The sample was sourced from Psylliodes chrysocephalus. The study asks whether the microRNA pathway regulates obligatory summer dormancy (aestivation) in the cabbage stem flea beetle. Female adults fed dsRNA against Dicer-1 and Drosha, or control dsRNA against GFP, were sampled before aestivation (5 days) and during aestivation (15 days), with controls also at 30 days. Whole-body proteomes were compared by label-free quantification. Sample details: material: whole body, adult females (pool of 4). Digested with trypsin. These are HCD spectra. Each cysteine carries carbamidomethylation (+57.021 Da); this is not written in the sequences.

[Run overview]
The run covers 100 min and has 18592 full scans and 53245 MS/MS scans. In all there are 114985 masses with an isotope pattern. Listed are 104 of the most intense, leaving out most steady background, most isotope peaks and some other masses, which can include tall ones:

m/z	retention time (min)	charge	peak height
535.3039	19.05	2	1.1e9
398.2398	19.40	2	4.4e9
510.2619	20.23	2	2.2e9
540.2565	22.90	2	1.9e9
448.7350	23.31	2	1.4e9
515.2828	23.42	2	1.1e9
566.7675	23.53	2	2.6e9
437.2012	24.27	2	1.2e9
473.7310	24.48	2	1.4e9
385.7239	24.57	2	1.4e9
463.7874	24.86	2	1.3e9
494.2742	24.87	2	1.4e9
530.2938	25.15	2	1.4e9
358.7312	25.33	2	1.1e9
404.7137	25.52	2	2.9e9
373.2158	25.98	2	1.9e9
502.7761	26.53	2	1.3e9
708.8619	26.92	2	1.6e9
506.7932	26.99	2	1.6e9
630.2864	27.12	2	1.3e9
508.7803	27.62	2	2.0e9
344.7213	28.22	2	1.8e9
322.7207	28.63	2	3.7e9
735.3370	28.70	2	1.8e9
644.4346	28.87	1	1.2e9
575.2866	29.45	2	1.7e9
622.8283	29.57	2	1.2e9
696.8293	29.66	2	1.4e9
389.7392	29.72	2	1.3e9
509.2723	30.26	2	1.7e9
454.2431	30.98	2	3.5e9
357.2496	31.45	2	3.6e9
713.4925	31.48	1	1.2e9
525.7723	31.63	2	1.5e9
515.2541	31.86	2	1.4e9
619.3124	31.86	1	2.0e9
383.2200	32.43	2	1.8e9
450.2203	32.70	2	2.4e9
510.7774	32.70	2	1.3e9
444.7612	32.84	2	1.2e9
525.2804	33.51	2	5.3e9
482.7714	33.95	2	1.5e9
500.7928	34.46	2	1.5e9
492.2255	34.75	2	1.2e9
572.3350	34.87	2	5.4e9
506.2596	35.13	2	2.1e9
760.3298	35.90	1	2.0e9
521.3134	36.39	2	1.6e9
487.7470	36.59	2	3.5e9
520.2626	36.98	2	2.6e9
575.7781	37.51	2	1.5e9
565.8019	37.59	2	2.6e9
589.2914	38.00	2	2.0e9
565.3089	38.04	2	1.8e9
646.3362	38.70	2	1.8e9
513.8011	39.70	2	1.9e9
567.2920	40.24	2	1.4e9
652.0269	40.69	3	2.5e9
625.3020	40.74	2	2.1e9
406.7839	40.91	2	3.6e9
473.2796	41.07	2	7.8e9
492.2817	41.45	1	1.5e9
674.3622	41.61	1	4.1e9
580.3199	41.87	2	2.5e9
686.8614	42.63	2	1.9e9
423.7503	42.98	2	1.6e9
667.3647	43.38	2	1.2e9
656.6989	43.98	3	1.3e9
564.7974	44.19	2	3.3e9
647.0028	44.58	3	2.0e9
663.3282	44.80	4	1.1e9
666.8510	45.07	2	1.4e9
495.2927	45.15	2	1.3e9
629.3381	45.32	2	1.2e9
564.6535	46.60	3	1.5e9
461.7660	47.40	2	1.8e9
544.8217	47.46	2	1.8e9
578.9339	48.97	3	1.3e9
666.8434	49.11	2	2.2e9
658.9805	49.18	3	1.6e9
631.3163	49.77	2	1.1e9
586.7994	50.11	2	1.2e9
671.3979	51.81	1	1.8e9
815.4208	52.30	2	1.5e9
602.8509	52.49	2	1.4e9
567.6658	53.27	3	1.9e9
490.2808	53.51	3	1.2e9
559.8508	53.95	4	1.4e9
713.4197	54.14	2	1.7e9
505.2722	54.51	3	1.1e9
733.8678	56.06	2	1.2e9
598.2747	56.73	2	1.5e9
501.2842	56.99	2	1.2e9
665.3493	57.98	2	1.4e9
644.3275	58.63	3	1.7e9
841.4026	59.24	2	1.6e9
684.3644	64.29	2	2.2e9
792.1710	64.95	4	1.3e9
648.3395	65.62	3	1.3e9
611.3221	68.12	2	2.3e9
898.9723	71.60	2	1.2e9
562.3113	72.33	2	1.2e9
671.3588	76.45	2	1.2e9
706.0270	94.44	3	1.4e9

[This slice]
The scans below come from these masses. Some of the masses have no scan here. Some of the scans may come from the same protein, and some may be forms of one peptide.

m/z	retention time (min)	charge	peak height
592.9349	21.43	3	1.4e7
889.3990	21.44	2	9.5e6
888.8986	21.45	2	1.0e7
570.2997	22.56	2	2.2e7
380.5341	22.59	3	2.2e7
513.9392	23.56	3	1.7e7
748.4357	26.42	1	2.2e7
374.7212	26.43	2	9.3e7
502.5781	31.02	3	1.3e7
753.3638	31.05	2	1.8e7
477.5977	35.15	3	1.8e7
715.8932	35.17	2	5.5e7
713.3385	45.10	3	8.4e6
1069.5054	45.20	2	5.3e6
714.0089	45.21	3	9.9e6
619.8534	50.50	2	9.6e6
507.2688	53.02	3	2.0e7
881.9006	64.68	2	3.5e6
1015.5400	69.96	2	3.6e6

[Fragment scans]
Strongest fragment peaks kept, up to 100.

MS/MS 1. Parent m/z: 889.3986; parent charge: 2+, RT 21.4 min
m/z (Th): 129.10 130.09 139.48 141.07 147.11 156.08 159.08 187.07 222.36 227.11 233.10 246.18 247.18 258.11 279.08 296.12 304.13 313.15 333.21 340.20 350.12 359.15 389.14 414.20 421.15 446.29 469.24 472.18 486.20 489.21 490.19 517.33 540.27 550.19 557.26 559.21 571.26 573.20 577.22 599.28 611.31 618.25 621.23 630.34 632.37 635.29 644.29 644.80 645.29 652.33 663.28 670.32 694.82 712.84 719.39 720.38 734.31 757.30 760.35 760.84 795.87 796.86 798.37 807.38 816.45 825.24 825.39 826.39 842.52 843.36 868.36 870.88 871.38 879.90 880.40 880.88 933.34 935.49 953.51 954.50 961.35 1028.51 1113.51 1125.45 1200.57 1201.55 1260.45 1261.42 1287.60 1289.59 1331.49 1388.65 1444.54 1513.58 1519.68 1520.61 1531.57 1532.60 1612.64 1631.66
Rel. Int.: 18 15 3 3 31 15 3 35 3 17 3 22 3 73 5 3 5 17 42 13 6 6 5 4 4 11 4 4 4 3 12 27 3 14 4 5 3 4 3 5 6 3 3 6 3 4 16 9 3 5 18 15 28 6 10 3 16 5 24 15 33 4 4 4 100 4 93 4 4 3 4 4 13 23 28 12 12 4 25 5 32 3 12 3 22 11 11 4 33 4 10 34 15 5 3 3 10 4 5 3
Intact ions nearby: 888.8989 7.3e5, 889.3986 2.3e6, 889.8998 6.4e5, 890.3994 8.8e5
Annotated peaks:
* 147.11 = y1 +K
* 246.18 = y2 +V
* 333.21 = y3 +S
* 446.29 = y4 +L
* 517.33 = y5 +A
* 632.37 = y6 +D
* 719.39 = y7 +S
* 816.45 = y8 +P
* 953.51 = y9 +H
* 557.26 = y10^2 +C
* 1200.57 = y11 +S
* 1287.60 = y12 +S
* 644.29 = y12^2
* 1388.65 = y13 +T
* 694.82 = y13^2
* 1519.68 = y14 +M
* 760.35 = y14^2
* 795.87 = y15^2 +A
* 187.07 = b2 +GE
* 258.11 = b3 +A
* 389.14 = b4 +M
* 490.19 = b5 +T
* 577.22 = b6 +S
* 961.35 = b9 +SCH
* 1260.45 = b12 +PSD
* 1331.49 = b13 +A
* 129.10 = y1-H2O
* 130.09 = y1-NH3
* 935.49 = y9-H2O
* 635.29 = y12-H2O^2
* 472.18 = b5-H2O
* 559.21 = b6-H2O
* 1513.58 = b15-H2O
* 757.30 = b15-H2O^2
* 159.08 = a2
* 879.90 = precursor-H2O^2
* 880.40 = precursor-NH3^2
* 233.10 = int MT
Suggested sequence: GEAMTSSCHPSDALSVK selected as M+1
Chance of being right: 0.99

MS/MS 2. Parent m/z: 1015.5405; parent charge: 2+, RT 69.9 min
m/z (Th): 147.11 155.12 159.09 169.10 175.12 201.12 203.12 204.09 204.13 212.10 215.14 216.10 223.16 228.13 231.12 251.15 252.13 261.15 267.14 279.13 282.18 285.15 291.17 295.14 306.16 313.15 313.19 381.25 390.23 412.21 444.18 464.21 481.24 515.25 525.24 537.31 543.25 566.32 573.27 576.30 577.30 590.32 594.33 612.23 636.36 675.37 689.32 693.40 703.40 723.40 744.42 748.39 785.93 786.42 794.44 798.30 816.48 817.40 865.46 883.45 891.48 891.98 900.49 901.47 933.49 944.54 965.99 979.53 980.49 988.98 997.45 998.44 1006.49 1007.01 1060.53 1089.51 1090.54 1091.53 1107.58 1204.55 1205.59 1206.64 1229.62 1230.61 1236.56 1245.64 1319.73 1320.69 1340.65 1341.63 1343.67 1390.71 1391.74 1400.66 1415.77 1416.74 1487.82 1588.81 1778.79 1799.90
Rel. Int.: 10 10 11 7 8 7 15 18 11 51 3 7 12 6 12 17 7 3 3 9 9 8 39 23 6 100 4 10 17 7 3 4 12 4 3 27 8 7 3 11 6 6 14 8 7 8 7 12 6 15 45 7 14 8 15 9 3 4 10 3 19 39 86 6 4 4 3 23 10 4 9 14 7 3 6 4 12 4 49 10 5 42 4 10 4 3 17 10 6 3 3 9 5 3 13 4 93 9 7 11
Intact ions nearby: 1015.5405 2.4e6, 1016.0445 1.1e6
Annotated peaks:
* 147.11 = y1 +K
* 204.13 = y2 +G
* 291.17 = y3 +S
* 390.23 = y4 +V
* 537.31 = y5 +F
* 723.40 = y7 +SV
* 794.44 = y8 +A
* 979.53 = y10 +NA
* 1107.58 = y11 +Q
* 1206.64 = y12 +V
* 1319.73 = y13 +L
* 1487.82 = y15 +PA
* 744.42 = y15^2
* 900.49 = y18^2 +PNT
* 965.99 = y19^2 +M
* 231.12 = b2 +VM
* 543.25 = b5 +PNT
* 1090.54 = y11-NH3
* 785.93 = y16-H2O^2
* 786.42 = y16-NH3^2
* 891.48 = y18-H2O^2
* 891.98 = y18-NH3^2
* 525.24 = b5-H2O
* 203.12 = a2
* 169.10 = int PA
* 212.10 = int PN
* 216.10 = int NT
* 228.13 = int VQ
* 295.14 = int PNT-H2O
* 313.15 = int PNT
* 481.24 = int PNTPA
* 594.33 = int PNTPAL
Suggested sequence: VMPNTPALVQNAASVFVSGK
Chance of being right: 0.99

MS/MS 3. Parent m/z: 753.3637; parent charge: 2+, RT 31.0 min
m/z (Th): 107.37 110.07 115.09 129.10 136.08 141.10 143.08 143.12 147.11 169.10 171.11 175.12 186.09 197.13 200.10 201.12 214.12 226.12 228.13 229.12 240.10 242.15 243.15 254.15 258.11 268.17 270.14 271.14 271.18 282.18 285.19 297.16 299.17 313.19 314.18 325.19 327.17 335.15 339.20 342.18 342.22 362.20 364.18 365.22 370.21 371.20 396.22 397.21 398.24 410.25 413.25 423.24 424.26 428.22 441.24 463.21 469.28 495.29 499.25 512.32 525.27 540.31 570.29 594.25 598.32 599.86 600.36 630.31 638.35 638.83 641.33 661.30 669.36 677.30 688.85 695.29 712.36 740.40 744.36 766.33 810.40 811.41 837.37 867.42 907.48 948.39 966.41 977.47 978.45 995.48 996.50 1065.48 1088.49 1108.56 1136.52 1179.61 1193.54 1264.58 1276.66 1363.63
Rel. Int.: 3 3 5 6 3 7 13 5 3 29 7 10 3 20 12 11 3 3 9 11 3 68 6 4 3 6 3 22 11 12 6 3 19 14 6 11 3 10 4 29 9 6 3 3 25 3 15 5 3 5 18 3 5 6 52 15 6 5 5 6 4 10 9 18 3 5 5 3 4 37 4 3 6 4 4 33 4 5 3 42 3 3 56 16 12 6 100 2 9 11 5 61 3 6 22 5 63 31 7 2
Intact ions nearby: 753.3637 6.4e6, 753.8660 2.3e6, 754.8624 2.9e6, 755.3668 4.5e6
Annotated peaks:
* 175.12 = y1 +R
* 335.15 = y2 +C
* 463.21 = y3 +Q
* 594.25 = y4 +M
* 695.29 = y5 +T
* 766.33 = y6 +A
* 837.37 = y7 +A
* 966.41 = y8 +E
* 1065.48 = y9 +V
* 1136.52 = y10 +A
* 1193.54 = y11 +G
* 1264.58 = y12 +A
* 1363.63 = y13 +V
* 143.08 = b2 +AA
* 242.15 = b3 +V
* 313.19 = b4 +A
* 370.21 = b5 +G
* 441.24 = b6 +A
* 540.31 = b7 +V
* 669.36 = b8 +E
* 423.24 = b6-H2O
* 115.09 = a2
* 285.19 = a4
* 342.22 = a5
* 413.25 = a6
* 512.32 = a7
* 744.36 = precursor-H2O^2
* 143.12 = int AV-CO
* 171.11 = int AV
* 200.10 = int AGA
* 201.12 = int VE-CO
* 228.13 = int VAG
* 229.12 = int VE
* 299.17 = int AVAG
Suggested sequence: AAVAGAVEAATMQCR
Chance of being right: 0.99

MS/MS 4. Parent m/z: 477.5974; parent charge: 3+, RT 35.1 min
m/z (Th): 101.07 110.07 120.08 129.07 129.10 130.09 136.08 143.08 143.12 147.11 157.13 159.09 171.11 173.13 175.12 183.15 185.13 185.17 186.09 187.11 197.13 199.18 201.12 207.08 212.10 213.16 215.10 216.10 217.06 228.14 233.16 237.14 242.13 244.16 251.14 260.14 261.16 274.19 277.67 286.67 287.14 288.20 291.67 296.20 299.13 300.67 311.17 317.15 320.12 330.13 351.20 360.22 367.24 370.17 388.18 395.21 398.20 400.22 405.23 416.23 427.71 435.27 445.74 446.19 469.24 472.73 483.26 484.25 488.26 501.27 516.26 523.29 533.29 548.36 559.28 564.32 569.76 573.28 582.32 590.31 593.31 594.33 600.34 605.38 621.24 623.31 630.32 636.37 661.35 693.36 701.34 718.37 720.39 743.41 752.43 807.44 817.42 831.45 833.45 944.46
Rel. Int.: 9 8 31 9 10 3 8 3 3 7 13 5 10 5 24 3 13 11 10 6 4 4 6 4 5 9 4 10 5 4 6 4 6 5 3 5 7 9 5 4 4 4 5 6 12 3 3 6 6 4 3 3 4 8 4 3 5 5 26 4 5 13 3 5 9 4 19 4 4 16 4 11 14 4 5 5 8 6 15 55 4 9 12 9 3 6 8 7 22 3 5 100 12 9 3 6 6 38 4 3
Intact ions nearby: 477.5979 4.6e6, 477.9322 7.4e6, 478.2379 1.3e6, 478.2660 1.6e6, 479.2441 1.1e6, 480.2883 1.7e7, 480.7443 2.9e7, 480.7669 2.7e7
Annotated peaks:
* 175.12 = y1 +R
* 274.19 = y2 +V
* 405.23 = y3 +M
* 533.29 = y4 +Q
* 590.31 = y5 +G
* 661.35 = y6 +A
* 718.37 = y7 +G
* 831.45 = y8 +L
* 416.23 = y8^2
* 185.13 = b2 +LA
* 400.22 = b4 +SQ
* 501.27 = b5 +T
* 600.34 = b6 +V
* 516.26 = y4-NH3
* 573.28 = y5-NH3
* 701.34 = y7-NH3
* 483.26 = b5-H2O
* 582.32 = b6-H2O
* 752.43 = b8-H2O
* 157.13 = a2
* 244.16 = a3
* 129.07 = int GA
* 143.12 = int LG-CO
* 171.11 = int LG
* 173.13 = int TV-CO
* 185.17 = int VL-CO
* 186.09 = int GQ
* 201.12 = int TV
* 213.16 = int VL
* 216.10 = int SQ
* 299.13 = int SQT-H2O
* 317.15 = int SQT
* 388.18 = int ASQT
* 101.07 = Q immonium
Suggested sequence: LASQTVLGAGQMVR
Chance of being right: 0.99

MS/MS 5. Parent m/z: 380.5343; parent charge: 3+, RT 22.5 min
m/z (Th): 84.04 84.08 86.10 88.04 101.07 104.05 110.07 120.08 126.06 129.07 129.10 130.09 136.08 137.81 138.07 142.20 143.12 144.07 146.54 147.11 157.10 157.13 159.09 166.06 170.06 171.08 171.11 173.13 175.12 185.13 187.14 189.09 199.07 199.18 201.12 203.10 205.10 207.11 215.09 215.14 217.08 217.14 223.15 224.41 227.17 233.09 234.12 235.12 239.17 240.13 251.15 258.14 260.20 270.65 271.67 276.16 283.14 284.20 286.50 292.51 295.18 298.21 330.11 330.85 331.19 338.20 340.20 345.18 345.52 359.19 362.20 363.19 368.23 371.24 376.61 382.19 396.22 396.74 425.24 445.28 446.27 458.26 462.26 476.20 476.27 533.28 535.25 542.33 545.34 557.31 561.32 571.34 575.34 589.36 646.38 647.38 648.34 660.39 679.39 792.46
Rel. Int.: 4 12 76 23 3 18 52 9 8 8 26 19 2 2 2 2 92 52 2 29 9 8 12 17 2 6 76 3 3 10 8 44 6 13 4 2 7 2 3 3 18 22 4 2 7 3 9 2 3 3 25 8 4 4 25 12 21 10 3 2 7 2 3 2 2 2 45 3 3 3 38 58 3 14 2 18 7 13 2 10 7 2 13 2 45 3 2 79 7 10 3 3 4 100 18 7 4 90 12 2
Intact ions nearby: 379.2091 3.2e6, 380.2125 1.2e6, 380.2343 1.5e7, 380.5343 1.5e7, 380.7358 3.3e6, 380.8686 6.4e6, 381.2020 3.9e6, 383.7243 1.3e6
Annotated peaks:
* 147.11 = y1 +K
* 260.20 = y2 +L
* 445.28 = y4 +GQ
* 542.33 = y5 +P
* 271.67 = y5^2
* 679.39 = y6 +H
* 340.20 = y6^2
* 792.46 = y7 +I
* 396.74 = y7^2
* 462.26 = y8^2 +M
* 217.08 = b2 +DT
* 129.10 = y1-H2O
* 130.09 = y1-NH3
* 199.07 = b2-H2O
* 330.11 = b3-H2O
* 88.04 = a1
* 189.09 = a2
* 283.14 = int PGQ
* 382.19 = int MIH
* 396.22 = int PGQL
* 84.04 = Q-NH3 immonium
* 84.08 = K-NH3 immonium
* 86.10 = L/I immonium
* 101.07 = Q immonium
* 104.05 = M immonium
* 110.07 = H immonium
Suggested sequence: DTMIHPGQLK
Chance of being right: 0.99

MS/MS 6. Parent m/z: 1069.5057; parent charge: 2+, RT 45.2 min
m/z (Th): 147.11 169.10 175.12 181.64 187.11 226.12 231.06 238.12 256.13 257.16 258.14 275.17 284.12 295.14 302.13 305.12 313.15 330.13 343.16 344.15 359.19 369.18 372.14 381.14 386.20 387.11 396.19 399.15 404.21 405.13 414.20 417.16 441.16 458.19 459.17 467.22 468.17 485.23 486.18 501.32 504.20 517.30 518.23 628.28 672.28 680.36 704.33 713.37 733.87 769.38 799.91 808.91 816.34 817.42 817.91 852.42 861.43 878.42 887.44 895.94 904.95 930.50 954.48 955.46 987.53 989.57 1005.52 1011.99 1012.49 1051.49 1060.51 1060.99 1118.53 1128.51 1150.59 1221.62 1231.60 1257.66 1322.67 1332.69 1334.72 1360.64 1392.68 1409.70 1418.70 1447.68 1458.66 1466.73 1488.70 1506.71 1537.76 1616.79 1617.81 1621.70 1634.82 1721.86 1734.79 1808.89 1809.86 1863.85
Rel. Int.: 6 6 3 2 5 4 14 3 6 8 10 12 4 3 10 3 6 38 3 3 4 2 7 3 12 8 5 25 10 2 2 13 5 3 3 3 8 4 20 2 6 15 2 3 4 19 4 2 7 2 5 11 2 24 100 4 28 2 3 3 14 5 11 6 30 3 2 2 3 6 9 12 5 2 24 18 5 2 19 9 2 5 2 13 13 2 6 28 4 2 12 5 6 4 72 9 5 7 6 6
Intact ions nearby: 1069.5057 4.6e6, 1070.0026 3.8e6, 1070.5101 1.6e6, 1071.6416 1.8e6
Annotated peaks:
* 147.11 = y1 +K
* 275.17 = y2 +Q
* 404.21 = y3 +E
* 517.30 = y4 +L
* 680.36 = y5 +Y
* 817.42 = y6 +H
* 930.50 = y7 +L
* 987.53 = y8 +G
* 1150.59 = y9 +Y
* 1221.62 = y10 +A
* 1322.67 = y11 +T
* 1409.70 = y12 +S
* 1466.73 = y13 +G
* 733.87 = y13^2
* 1537.76 = y14 +A
* 769.38 = y14^2
* 1634.82 = y15 +P
* 817.91 = y15^2
* 1721.86 = y16 +S
* 861.43 = y16^2
* 1808.89 = y17 +S
* 904.95 = y17^2
* 954.48 = y18^2 +V
* 1011.99 = y19^2 +D
* 231.06 = b2 +DD
* 330.13 = b3 +V
* 417.16 = b4 +S
* 504.20 = b5 +S
* 672.28 = b7 +PA
* 816.34 = b9 +GS
* 1458.66 = b15
* 1621.70 = b16 +Y
* 1734.79 = b17 +L
* 1863.85 = b18 +E
* 257.16 = y2-H2O
* 258.14 = y2-NH3
* 386.20 = y3-H2O
* 1392.68 = y12-NH3
* 808.91 = y15-H2O^2
* 852.42 = y16-H2O^2
* 895.94 = y17-H2O^2
* 399.15 = b4-H2O
* 486.18 = b5-H2O
* 302.13 = a3
* 1060.51 = precursor-H2O^2
* 1060.99 = precursor-NH3^2
* 169.10 = int PA
* 187.11 = int VS
* 226.12 = int PAG
* 238.12 = int SPA-H2O
* 256.13 = int SPA
* 313.15 = int SPAG
* 343.16 = int SSPA
* 414.20 = int PAGST
* 485.23 = int PAGSTA
* 1012.49 = y19^2 iso1
Suggested sequence: DDVSSPAGSTAYGLHYLEQK
Chance of being right: 0.99

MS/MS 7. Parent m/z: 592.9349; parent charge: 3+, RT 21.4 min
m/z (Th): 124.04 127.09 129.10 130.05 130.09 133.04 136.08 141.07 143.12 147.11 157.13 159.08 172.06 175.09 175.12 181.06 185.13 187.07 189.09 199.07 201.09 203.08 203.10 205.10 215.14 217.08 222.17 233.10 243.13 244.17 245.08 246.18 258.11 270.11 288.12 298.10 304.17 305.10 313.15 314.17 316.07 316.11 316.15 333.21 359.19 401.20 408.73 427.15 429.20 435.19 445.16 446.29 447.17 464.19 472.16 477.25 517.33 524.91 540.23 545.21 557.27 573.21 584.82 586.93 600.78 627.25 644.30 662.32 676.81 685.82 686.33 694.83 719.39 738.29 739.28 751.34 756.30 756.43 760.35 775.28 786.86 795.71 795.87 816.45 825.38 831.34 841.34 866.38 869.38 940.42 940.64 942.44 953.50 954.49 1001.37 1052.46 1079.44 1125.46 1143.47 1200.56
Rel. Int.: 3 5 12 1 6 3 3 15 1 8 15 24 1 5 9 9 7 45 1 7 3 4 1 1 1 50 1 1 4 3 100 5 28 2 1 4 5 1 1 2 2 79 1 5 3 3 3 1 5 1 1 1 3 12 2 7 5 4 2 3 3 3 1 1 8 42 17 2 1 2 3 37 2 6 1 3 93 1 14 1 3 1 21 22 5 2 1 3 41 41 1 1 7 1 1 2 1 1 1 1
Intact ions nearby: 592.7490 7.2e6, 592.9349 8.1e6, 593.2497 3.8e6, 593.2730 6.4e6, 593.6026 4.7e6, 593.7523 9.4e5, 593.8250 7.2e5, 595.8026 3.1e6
Annotated peaks:
* 147.11 = y1 +K
* 246.18 = y2 +V
* 333.21 = y3 +S
* 446.29 = y4 +L
* 517.33 = y5 +A
* 719.39 = y7 +SD
* 816.45 = y8 +P
* 408.73 = y8^2
* 953.50 = y9 +H
* 477.25 = y9^2
* 557.27 = y10^2 +C
* 1200.56 = y11 +S
* 600.78 = y11^2
* 644.30 = y12^2 +S
* 694.83 = y13^2 +T
* 760.35 = y14^2 +M
* 795.87 = y15^2 +A
* 187.07 = b2 +GE
* 258.11 = b3 +A
* 129.10 = y1-H2O
* 130.09 = y1-NH3
* 215.14 = y4-NH3^2
* 685.82 = y13-H2O^2
* 751.34 = y14-H2O^2
* 786.86 = y15-H2O^2
* 472.16 = b9-H2O^2
* 159.08 = a2
* 586.93 = precursor-H2O^3
* 133.04 = C(cam) immonium
Suggested sequence: GEAMTSSCHPSDALSVK
Chance of being right: 0.99
Probable second peptide in the scan: DEAIEYCER [z=2] - y1 175.12, b2 245.08, b3 316.11, b4 429.20, y3 464.19, y4 627.25, y5 756.30, y6 869.38, y7 940.42

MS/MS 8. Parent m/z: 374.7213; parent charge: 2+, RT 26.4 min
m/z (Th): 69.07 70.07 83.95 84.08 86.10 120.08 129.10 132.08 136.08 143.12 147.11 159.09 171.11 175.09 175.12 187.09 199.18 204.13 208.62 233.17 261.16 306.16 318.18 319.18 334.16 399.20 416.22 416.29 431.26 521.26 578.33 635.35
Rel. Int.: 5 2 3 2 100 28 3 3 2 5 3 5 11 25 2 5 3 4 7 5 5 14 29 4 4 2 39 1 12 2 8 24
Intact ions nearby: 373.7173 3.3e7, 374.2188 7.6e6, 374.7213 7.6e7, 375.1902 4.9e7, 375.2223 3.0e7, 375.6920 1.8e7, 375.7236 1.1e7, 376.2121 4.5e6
Annotated peaks:
* 147.11 = y1 +K
* 204.13 = y2 +G
* 261.16 = y3 +G
* 578.33 = y6 +FIG
* 635.35 = y7 +G
* 171.11 = b2 +IG
* 318.18 = b3 +F
* 431.26 = b4 +I
* 129.10 = y1-H2O
* 143.12 = a2
* 84.08 = K-NH3 immonium
* 86.10 = L/I immonium
* 120.08 = F immonium
Suggested sequence: IGFIGGGK
Chance of being right: 0.99

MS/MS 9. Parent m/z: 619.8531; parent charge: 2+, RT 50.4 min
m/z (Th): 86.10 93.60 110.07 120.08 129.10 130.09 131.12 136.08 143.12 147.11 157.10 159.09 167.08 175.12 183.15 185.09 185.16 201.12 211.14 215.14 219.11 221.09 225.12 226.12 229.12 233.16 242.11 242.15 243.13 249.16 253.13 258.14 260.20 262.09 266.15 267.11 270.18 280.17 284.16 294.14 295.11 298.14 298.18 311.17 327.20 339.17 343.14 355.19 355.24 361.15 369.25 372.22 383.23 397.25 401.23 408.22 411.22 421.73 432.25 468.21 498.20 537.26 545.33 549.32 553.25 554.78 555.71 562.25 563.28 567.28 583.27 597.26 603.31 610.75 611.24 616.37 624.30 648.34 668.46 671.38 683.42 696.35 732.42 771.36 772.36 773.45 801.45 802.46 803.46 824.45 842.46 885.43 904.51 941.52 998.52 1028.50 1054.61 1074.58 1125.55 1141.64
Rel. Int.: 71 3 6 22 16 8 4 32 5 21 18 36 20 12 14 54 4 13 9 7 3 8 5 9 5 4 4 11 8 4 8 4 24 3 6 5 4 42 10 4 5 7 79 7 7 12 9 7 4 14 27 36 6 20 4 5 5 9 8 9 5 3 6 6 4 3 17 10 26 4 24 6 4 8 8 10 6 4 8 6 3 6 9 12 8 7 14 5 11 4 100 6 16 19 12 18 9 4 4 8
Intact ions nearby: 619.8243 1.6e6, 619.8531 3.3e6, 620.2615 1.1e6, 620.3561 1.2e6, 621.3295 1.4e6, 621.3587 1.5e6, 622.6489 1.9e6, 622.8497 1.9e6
Annotated peaks:
* 147.11 = y1 +K
* 260.20 = y2 +I
* 432.25 = y4 +GD
* 545.33 = y5 +L
* 616.37 = y6 +A
* 842.46 = y8 +PE
* 421.73 = y8^2
* 1054.61 = y10 +IV
* 1141.64 = y11 +S
* 185.09 = b2 +PS
* 298.18 = b3 +I
* 397.25 = b4 +V
* 129.10 = y1-H2O
* 130.09 = y1-NH3
* 824.45 = y8-H2O
* 167.08 = b2-H2O
* 280.17 = b3-H2O
* 1074.58 = b11-H2O
* 157.10 = a2
* 270.18 = a3
* 369.25 = a4
* 201.12 = int SI
* 229.12 = int DI
* 242.15 = int ALG
* 298.14 = int PEA
* 411.22 = int PEAL
* 583.27 = int PEALGD
* 86.10 = L/I immonium
Suggested sequence: PSIVPEALGDIK
Chance of being right: 0.99

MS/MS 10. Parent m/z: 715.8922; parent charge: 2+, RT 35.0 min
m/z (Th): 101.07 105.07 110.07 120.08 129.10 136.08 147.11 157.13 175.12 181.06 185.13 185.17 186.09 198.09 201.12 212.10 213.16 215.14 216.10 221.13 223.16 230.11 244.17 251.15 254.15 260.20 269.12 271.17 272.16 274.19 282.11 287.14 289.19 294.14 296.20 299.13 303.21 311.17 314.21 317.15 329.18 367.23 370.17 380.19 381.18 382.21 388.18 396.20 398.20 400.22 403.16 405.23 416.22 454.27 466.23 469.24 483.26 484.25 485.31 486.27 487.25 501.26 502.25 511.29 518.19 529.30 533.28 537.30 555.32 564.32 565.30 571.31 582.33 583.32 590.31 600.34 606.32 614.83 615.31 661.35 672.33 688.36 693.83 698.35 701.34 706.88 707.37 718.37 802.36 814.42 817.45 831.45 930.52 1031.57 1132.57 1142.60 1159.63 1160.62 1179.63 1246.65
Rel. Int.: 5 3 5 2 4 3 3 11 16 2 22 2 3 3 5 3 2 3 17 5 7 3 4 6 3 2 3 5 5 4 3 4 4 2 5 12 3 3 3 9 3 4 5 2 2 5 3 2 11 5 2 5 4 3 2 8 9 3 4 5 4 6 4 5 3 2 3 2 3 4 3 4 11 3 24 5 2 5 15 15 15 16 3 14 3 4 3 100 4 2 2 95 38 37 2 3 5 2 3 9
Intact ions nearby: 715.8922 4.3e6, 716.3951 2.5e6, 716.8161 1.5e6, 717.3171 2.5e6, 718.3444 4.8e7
The same neutral mass as scan 4, in a different charge state and at about the same time. The peaks in common include scan 4's y1, y2, y3, y4, y5, y6, y7 and y8.
Annotated peaks:
* 175.12 = y1 +R
* 274.19 = y2 +V
* 405.23 = y3 +M
* 533.28 = y4 +Q
* 590.31 = y5 +G
* 661.35 = y6 +A
* 718.37 = y7 +G
* 831.45 = y8 +L
* 930.52 = y9 +V
* 1031.57 = y10 +T
* 1159.63 = y11 +Q
* 1246.65 = y12 +S
* 185.13 = b2 +LA
* 272.16 = b3 +S
* 400.22 = b4 +Q
* 501.26 = b5 +T
* 600.34 = b6 +V
* 701.34 = y7-NH3
* 814.42 = y8-NH3
* 1142.60 = y11-NH3
* 571.31 = y11-H2O^2
* 614.83 = y12-H2O^2
* 254.15 = b3-H2O
* 382.21 = b4-H2O
* 483.26 = b5-H2O
* 582.33 = b6-H2O
* 157.13 = a2
* 244.17 = a3
* 706.88 = precursor-H2O^2
* 185.17 = int VL-CO
* 186.09 = int GQ
* 198.09 = int SQ-H2O
* 201.12 = int TV
* 212.10 = int QT-H2O
* 213.16 = int VL
* 216.10 = int SQ
* 230.11 = int QT
* 269.12 = int ASQ-H2O
* 287.14 = int ASQ
* 296.20 = int TVL-H2O
* 299.13 = int SQT-H2O
* 311.17 = int QTV-H2O
* 314.21 = int TVL
* 317.15 = int SQT
* 329.18 = int QTV
* 388.18 = int ASQT
* 101.07 = Q immonium
Suggested sequence: LASQTVLGAGQMVR
Chance of being right: 0.99

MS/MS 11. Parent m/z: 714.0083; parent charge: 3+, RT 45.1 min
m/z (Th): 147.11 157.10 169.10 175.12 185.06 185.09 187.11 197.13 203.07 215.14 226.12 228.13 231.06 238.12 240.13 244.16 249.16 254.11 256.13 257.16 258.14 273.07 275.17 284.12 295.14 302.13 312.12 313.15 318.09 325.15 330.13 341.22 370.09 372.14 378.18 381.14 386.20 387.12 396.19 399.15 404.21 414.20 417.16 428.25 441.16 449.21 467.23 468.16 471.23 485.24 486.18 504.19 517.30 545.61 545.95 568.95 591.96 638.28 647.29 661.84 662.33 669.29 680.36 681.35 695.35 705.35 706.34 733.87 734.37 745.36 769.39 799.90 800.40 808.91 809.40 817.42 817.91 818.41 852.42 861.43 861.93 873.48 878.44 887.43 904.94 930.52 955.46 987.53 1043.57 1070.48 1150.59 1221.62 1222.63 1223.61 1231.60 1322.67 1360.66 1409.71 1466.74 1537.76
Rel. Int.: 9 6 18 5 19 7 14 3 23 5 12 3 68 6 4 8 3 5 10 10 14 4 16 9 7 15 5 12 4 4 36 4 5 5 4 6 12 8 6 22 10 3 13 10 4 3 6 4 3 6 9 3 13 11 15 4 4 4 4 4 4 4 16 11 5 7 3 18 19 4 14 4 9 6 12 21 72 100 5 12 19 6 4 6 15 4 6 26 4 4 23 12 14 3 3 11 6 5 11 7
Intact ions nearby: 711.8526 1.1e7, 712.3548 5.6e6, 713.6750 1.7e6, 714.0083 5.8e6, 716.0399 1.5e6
Annotated peaks:
* 147.11 = y1 +K
* 275.17 = y2 +Q
* 404.21 = y3 +E
* 517.30 = y4 +L
* 680.36 = y5 +Y
* 817.42 = y6 +H
* 987.53 = y8 +GL
* 1150.59 = y9 +Y
* 1221.62 = y10 +A
* 1322.67 = y11 +T
* 661.84 = y11^2
* 1409.71 = y12 +S
* 705.35 = y12^2
* 1466.74 = y13 +G
* 733.87 = y13^2
* 1537.76 = y14 +A
* 769.39 = y14^2
* 817.91 = y15^2 +P
* 861.43 = y16^2 +S
* 904.94 = y17^2 +S
* 231.06 = b2 +DD
* 330.13 = b3 +V
* 417.16 = b4 +S
* 504.19 = b5 +S
* 257.16 = y2-H2O
* 258.14 = y2-NH3
* 386.20 = y3-H2O
* 800.40 = y6-NH3
* 808.91 = y15-H2O^2
* 809.40 = y15-NH3^2
* 852.42 = y16-H2O^2
* 312.12 = b3-H2O
* 399.15 = b4-H2O
* 486.18 = b5-H2O
* 203.07 = a2
* 302.13 = a3
* 157.10 = int SP-CO
* 169.10 = int PA
* 185.09 = int SP
* 187.11 = int VS
* 226.12 = int PAG
* 238.12 = int SPA-H2O
* 256.13 = int SPA
* 313.15 = int SPAG
* 414.20 = int PAGST
* 471.23 = int YGLH
* 485.24 = int PAGSTA
* 662.33 = y11^2 iso1
* 734.37 = y13^2 iso1
* 818.41 = y15^2 iso1
* 861.93 = y16^2 iso1
* 1222.63 = y10 iso1
Suggested sequence: DDVSSPAGSTAYGLHYLEQK selected as M+2
Chance of being right: 0.99

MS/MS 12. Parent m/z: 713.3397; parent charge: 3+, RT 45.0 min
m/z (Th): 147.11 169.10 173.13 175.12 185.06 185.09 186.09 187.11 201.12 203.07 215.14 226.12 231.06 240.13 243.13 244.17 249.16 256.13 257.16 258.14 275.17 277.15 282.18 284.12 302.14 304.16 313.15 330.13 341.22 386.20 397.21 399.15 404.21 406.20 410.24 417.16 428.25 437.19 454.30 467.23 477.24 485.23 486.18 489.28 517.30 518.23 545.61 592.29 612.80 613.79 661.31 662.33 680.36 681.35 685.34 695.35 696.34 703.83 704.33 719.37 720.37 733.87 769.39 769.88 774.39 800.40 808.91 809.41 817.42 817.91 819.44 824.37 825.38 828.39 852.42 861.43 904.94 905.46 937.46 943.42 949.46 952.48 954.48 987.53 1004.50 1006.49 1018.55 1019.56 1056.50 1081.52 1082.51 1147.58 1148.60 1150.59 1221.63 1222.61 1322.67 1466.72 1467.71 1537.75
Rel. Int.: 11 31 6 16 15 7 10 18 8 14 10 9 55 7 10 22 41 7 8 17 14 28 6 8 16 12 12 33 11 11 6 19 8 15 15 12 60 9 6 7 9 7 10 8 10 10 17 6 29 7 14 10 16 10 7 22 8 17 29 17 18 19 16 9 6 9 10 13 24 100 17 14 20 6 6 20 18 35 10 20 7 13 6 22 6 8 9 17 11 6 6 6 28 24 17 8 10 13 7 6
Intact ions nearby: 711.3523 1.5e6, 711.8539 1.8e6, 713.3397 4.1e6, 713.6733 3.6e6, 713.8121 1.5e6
Same neutral mass as scan 6, in a different charge state and at about the same time. Recurring here: scan 6's y13, y13^2, y14, y14^2, y15^2, y16^2, y17^2 and y18^2.
Annotated peaks:
* 147.11 = y1 +K
* 275.17 = y2 +Q
* 404.21 = y3 +E
* 517.30 = y4 +L
* 680.36 = y5 +Y
* 817.42 = y6 +H
* 987.53 = y8 +GL
* 1150.59 = y9 +Y
* 1221.63 = y10 +A
* 1322.67 = y11 +T
* 1466.72 = y13 +GS
* 733.87 = y13^2
* 1537.75 = y14 +A
* 769.39 = y14^2
* 817.91 = y15^2 +P
* 861.43 = y16^2 +S
* 904.94 = y17^2 +S
* 954.48 = y18^2 +V
* 231.06 = b2 +DD
* 330.13 = b3 +V
* 417.16 = b4 +S
* 257.16 = y2-H2O
* 258.14 = y2-NH3
* 386.20 = y3-H2O
* 800.40 = y6-NH3
* 696.34 = y12-H2O^2
* 808.91 = y15-H2O^2
* 852.42 = y16-H2O^2
* 399.15 = b4-H2O
* 486.18 = b5-H2O
* 203.07 = a2
* 302.14 = a3
* 226.12 = int PAG
* 256.13 = int SPA
* 313.15 = int SPAG
* 406.20 = int YLE
* 485.23 = int PAGSTA
* 809.41 = y15-H2O^2 iso1
Suggested sequence: DDVSSPAGSTAYGLHYLEQK
Chance of being right: 0.99

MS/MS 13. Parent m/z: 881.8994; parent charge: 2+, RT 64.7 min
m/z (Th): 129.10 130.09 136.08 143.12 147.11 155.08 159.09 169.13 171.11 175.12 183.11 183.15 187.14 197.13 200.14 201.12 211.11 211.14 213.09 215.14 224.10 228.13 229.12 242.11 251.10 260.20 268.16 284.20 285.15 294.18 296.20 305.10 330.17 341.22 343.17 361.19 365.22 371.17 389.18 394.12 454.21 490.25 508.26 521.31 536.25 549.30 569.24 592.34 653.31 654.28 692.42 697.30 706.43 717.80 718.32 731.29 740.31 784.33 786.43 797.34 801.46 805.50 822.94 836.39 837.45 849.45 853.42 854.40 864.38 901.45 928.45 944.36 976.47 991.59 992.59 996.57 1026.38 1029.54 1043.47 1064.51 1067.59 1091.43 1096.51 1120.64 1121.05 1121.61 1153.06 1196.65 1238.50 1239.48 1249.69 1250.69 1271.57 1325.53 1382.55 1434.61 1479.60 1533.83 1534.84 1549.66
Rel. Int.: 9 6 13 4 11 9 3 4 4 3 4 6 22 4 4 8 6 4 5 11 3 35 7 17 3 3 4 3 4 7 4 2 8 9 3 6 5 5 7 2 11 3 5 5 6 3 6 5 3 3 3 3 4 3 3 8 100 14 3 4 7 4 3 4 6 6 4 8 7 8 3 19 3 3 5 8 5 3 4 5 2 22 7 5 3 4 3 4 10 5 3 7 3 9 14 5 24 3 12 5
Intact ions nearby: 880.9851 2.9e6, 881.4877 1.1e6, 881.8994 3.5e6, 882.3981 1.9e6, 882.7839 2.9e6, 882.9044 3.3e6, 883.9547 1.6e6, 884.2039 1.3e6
Annotated peaks:
* 147.11 = y1 +K
* 294.18 = y2 +F
* 454.21 = y3 +C
* 569.24 = y4 +D
* 697.30 = y5 +Q
* 784.33 = y6 +S
* 944.36 = y7 +C
* 1091.43 = y8 +F
* 1238.50 = y9 +F
* 1325.53 = y10 +S
* 1382.55 = y11 +G
* 1479.60 = y12 +P
* 740.31 = y12^2
* 171.11 = b2 +LG
* 284.20 = b3 +I
* 129.10 = y1-H2O
* 130.09 = y1-NH3
* 731.29 = y12-H2O^2
* 143.12 = a2
* 224.10 = int PGS-H2O
* 242.11 = int PGS
* 268.16 = int GIP
* 389.18 = int PGSF
* 536.25 = int PGSFF
Suggested sequence: LGIPGSFFCSQDCFK
Chance of being right: 0.99

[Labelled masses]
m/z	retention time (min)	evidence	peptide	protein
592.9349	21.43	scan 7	GEAMTSSCHPSDALSVK	Pyrroline-5-carboxylate reductase (A0A9P0GCL4)
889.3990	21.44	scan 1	GEAMTSSCHPSDALSVK selected as M+1	Pyrroline-5-carboxylate reductase (A0A9P0GCL4)
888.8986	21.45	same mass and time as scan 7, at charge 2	GEAMTSSCHPSDALSVK	Pyrroline-5-carboxylate reductase (A0A9P0GCL4)
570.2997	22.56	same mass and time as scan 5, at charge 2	DTMIHPGQLK	Pyrroline-5-carboxylate reductase (A0A9P0GCL4)
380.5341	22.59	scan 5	DTMIHPGQLK	Pyrroline-5-carboxylate reductase (A0A9P0GCL4)
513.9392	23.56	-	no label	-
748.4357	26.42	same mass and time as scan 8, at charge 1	IGFIGGGK	Pyrroline-5-carboxylate reductase (A0A9P0GCL4)
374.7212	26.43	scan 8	IGFIGGGK	Pyrroline-5-carboxylate reductase (A0A9P0GCL4)
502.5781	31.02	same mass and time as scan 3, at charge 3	AAVAGAVEAATMQCR	Pyrroline-5-carboxylate reductase (A0A9P0GCL4)
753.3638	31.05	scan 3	AAVAGAVEAATMQCR	Pyrroline-5-carboxylate reductase (A0A9P0GCL4)
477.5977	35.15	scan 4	LASQTVLGAGQMVR	Pyrroline-5-carboxylate reductase (A0A9P0GCL4)
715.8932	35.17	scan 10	LASQTVLGAGQMVR	Pyrroline-5-carboxylate reductase (A0A9P0GCL4)
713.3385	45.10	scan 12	DDVSSPAGSTAYGLHYLEQK	Pyrroline-5-carboxylate reductase (A0A9P0GCL4)
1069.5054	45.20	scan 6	DDVSSPAGSTAYGLHYLEQK	Pyrroline-5-carboxylate reductase (A0A9P0GCL4)
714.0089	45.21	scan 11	DDVSSPAGSTAYGLHYLEQK selected as M+2	Pyrroline-5-carboxylate reductase (A0A9P0GCL4)
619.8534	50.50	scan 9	PSIVPEALGDIK	Pyrroline-5-carboxylate reductase (A0A9P0GCL4)
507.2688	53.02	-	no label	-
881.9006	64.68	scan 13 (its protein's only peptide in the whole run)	LGIPGSFFCSQDCFK	Methionine aminopeptidase (A0A9P0CZ48) (rests on one peptide)
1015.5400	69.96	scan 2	VMPNTPALVQNAASVFVSGK	Pyrroline-5-carboxylate reductase (A0A9P0GCL4)

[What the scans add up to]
- Scans 1, 2, 3, 4, 5, 6, 7, 8, 9, 10, 11 and 12: 8 peptides of Pyrroline-5-carboxylate reductase (PSYICH_LOCUS8527, A0A9P0GCL4). These scans cover residues 8-15, 32-48, 77-88, 123-142, 208-251 and 255-269 of its 277 residues.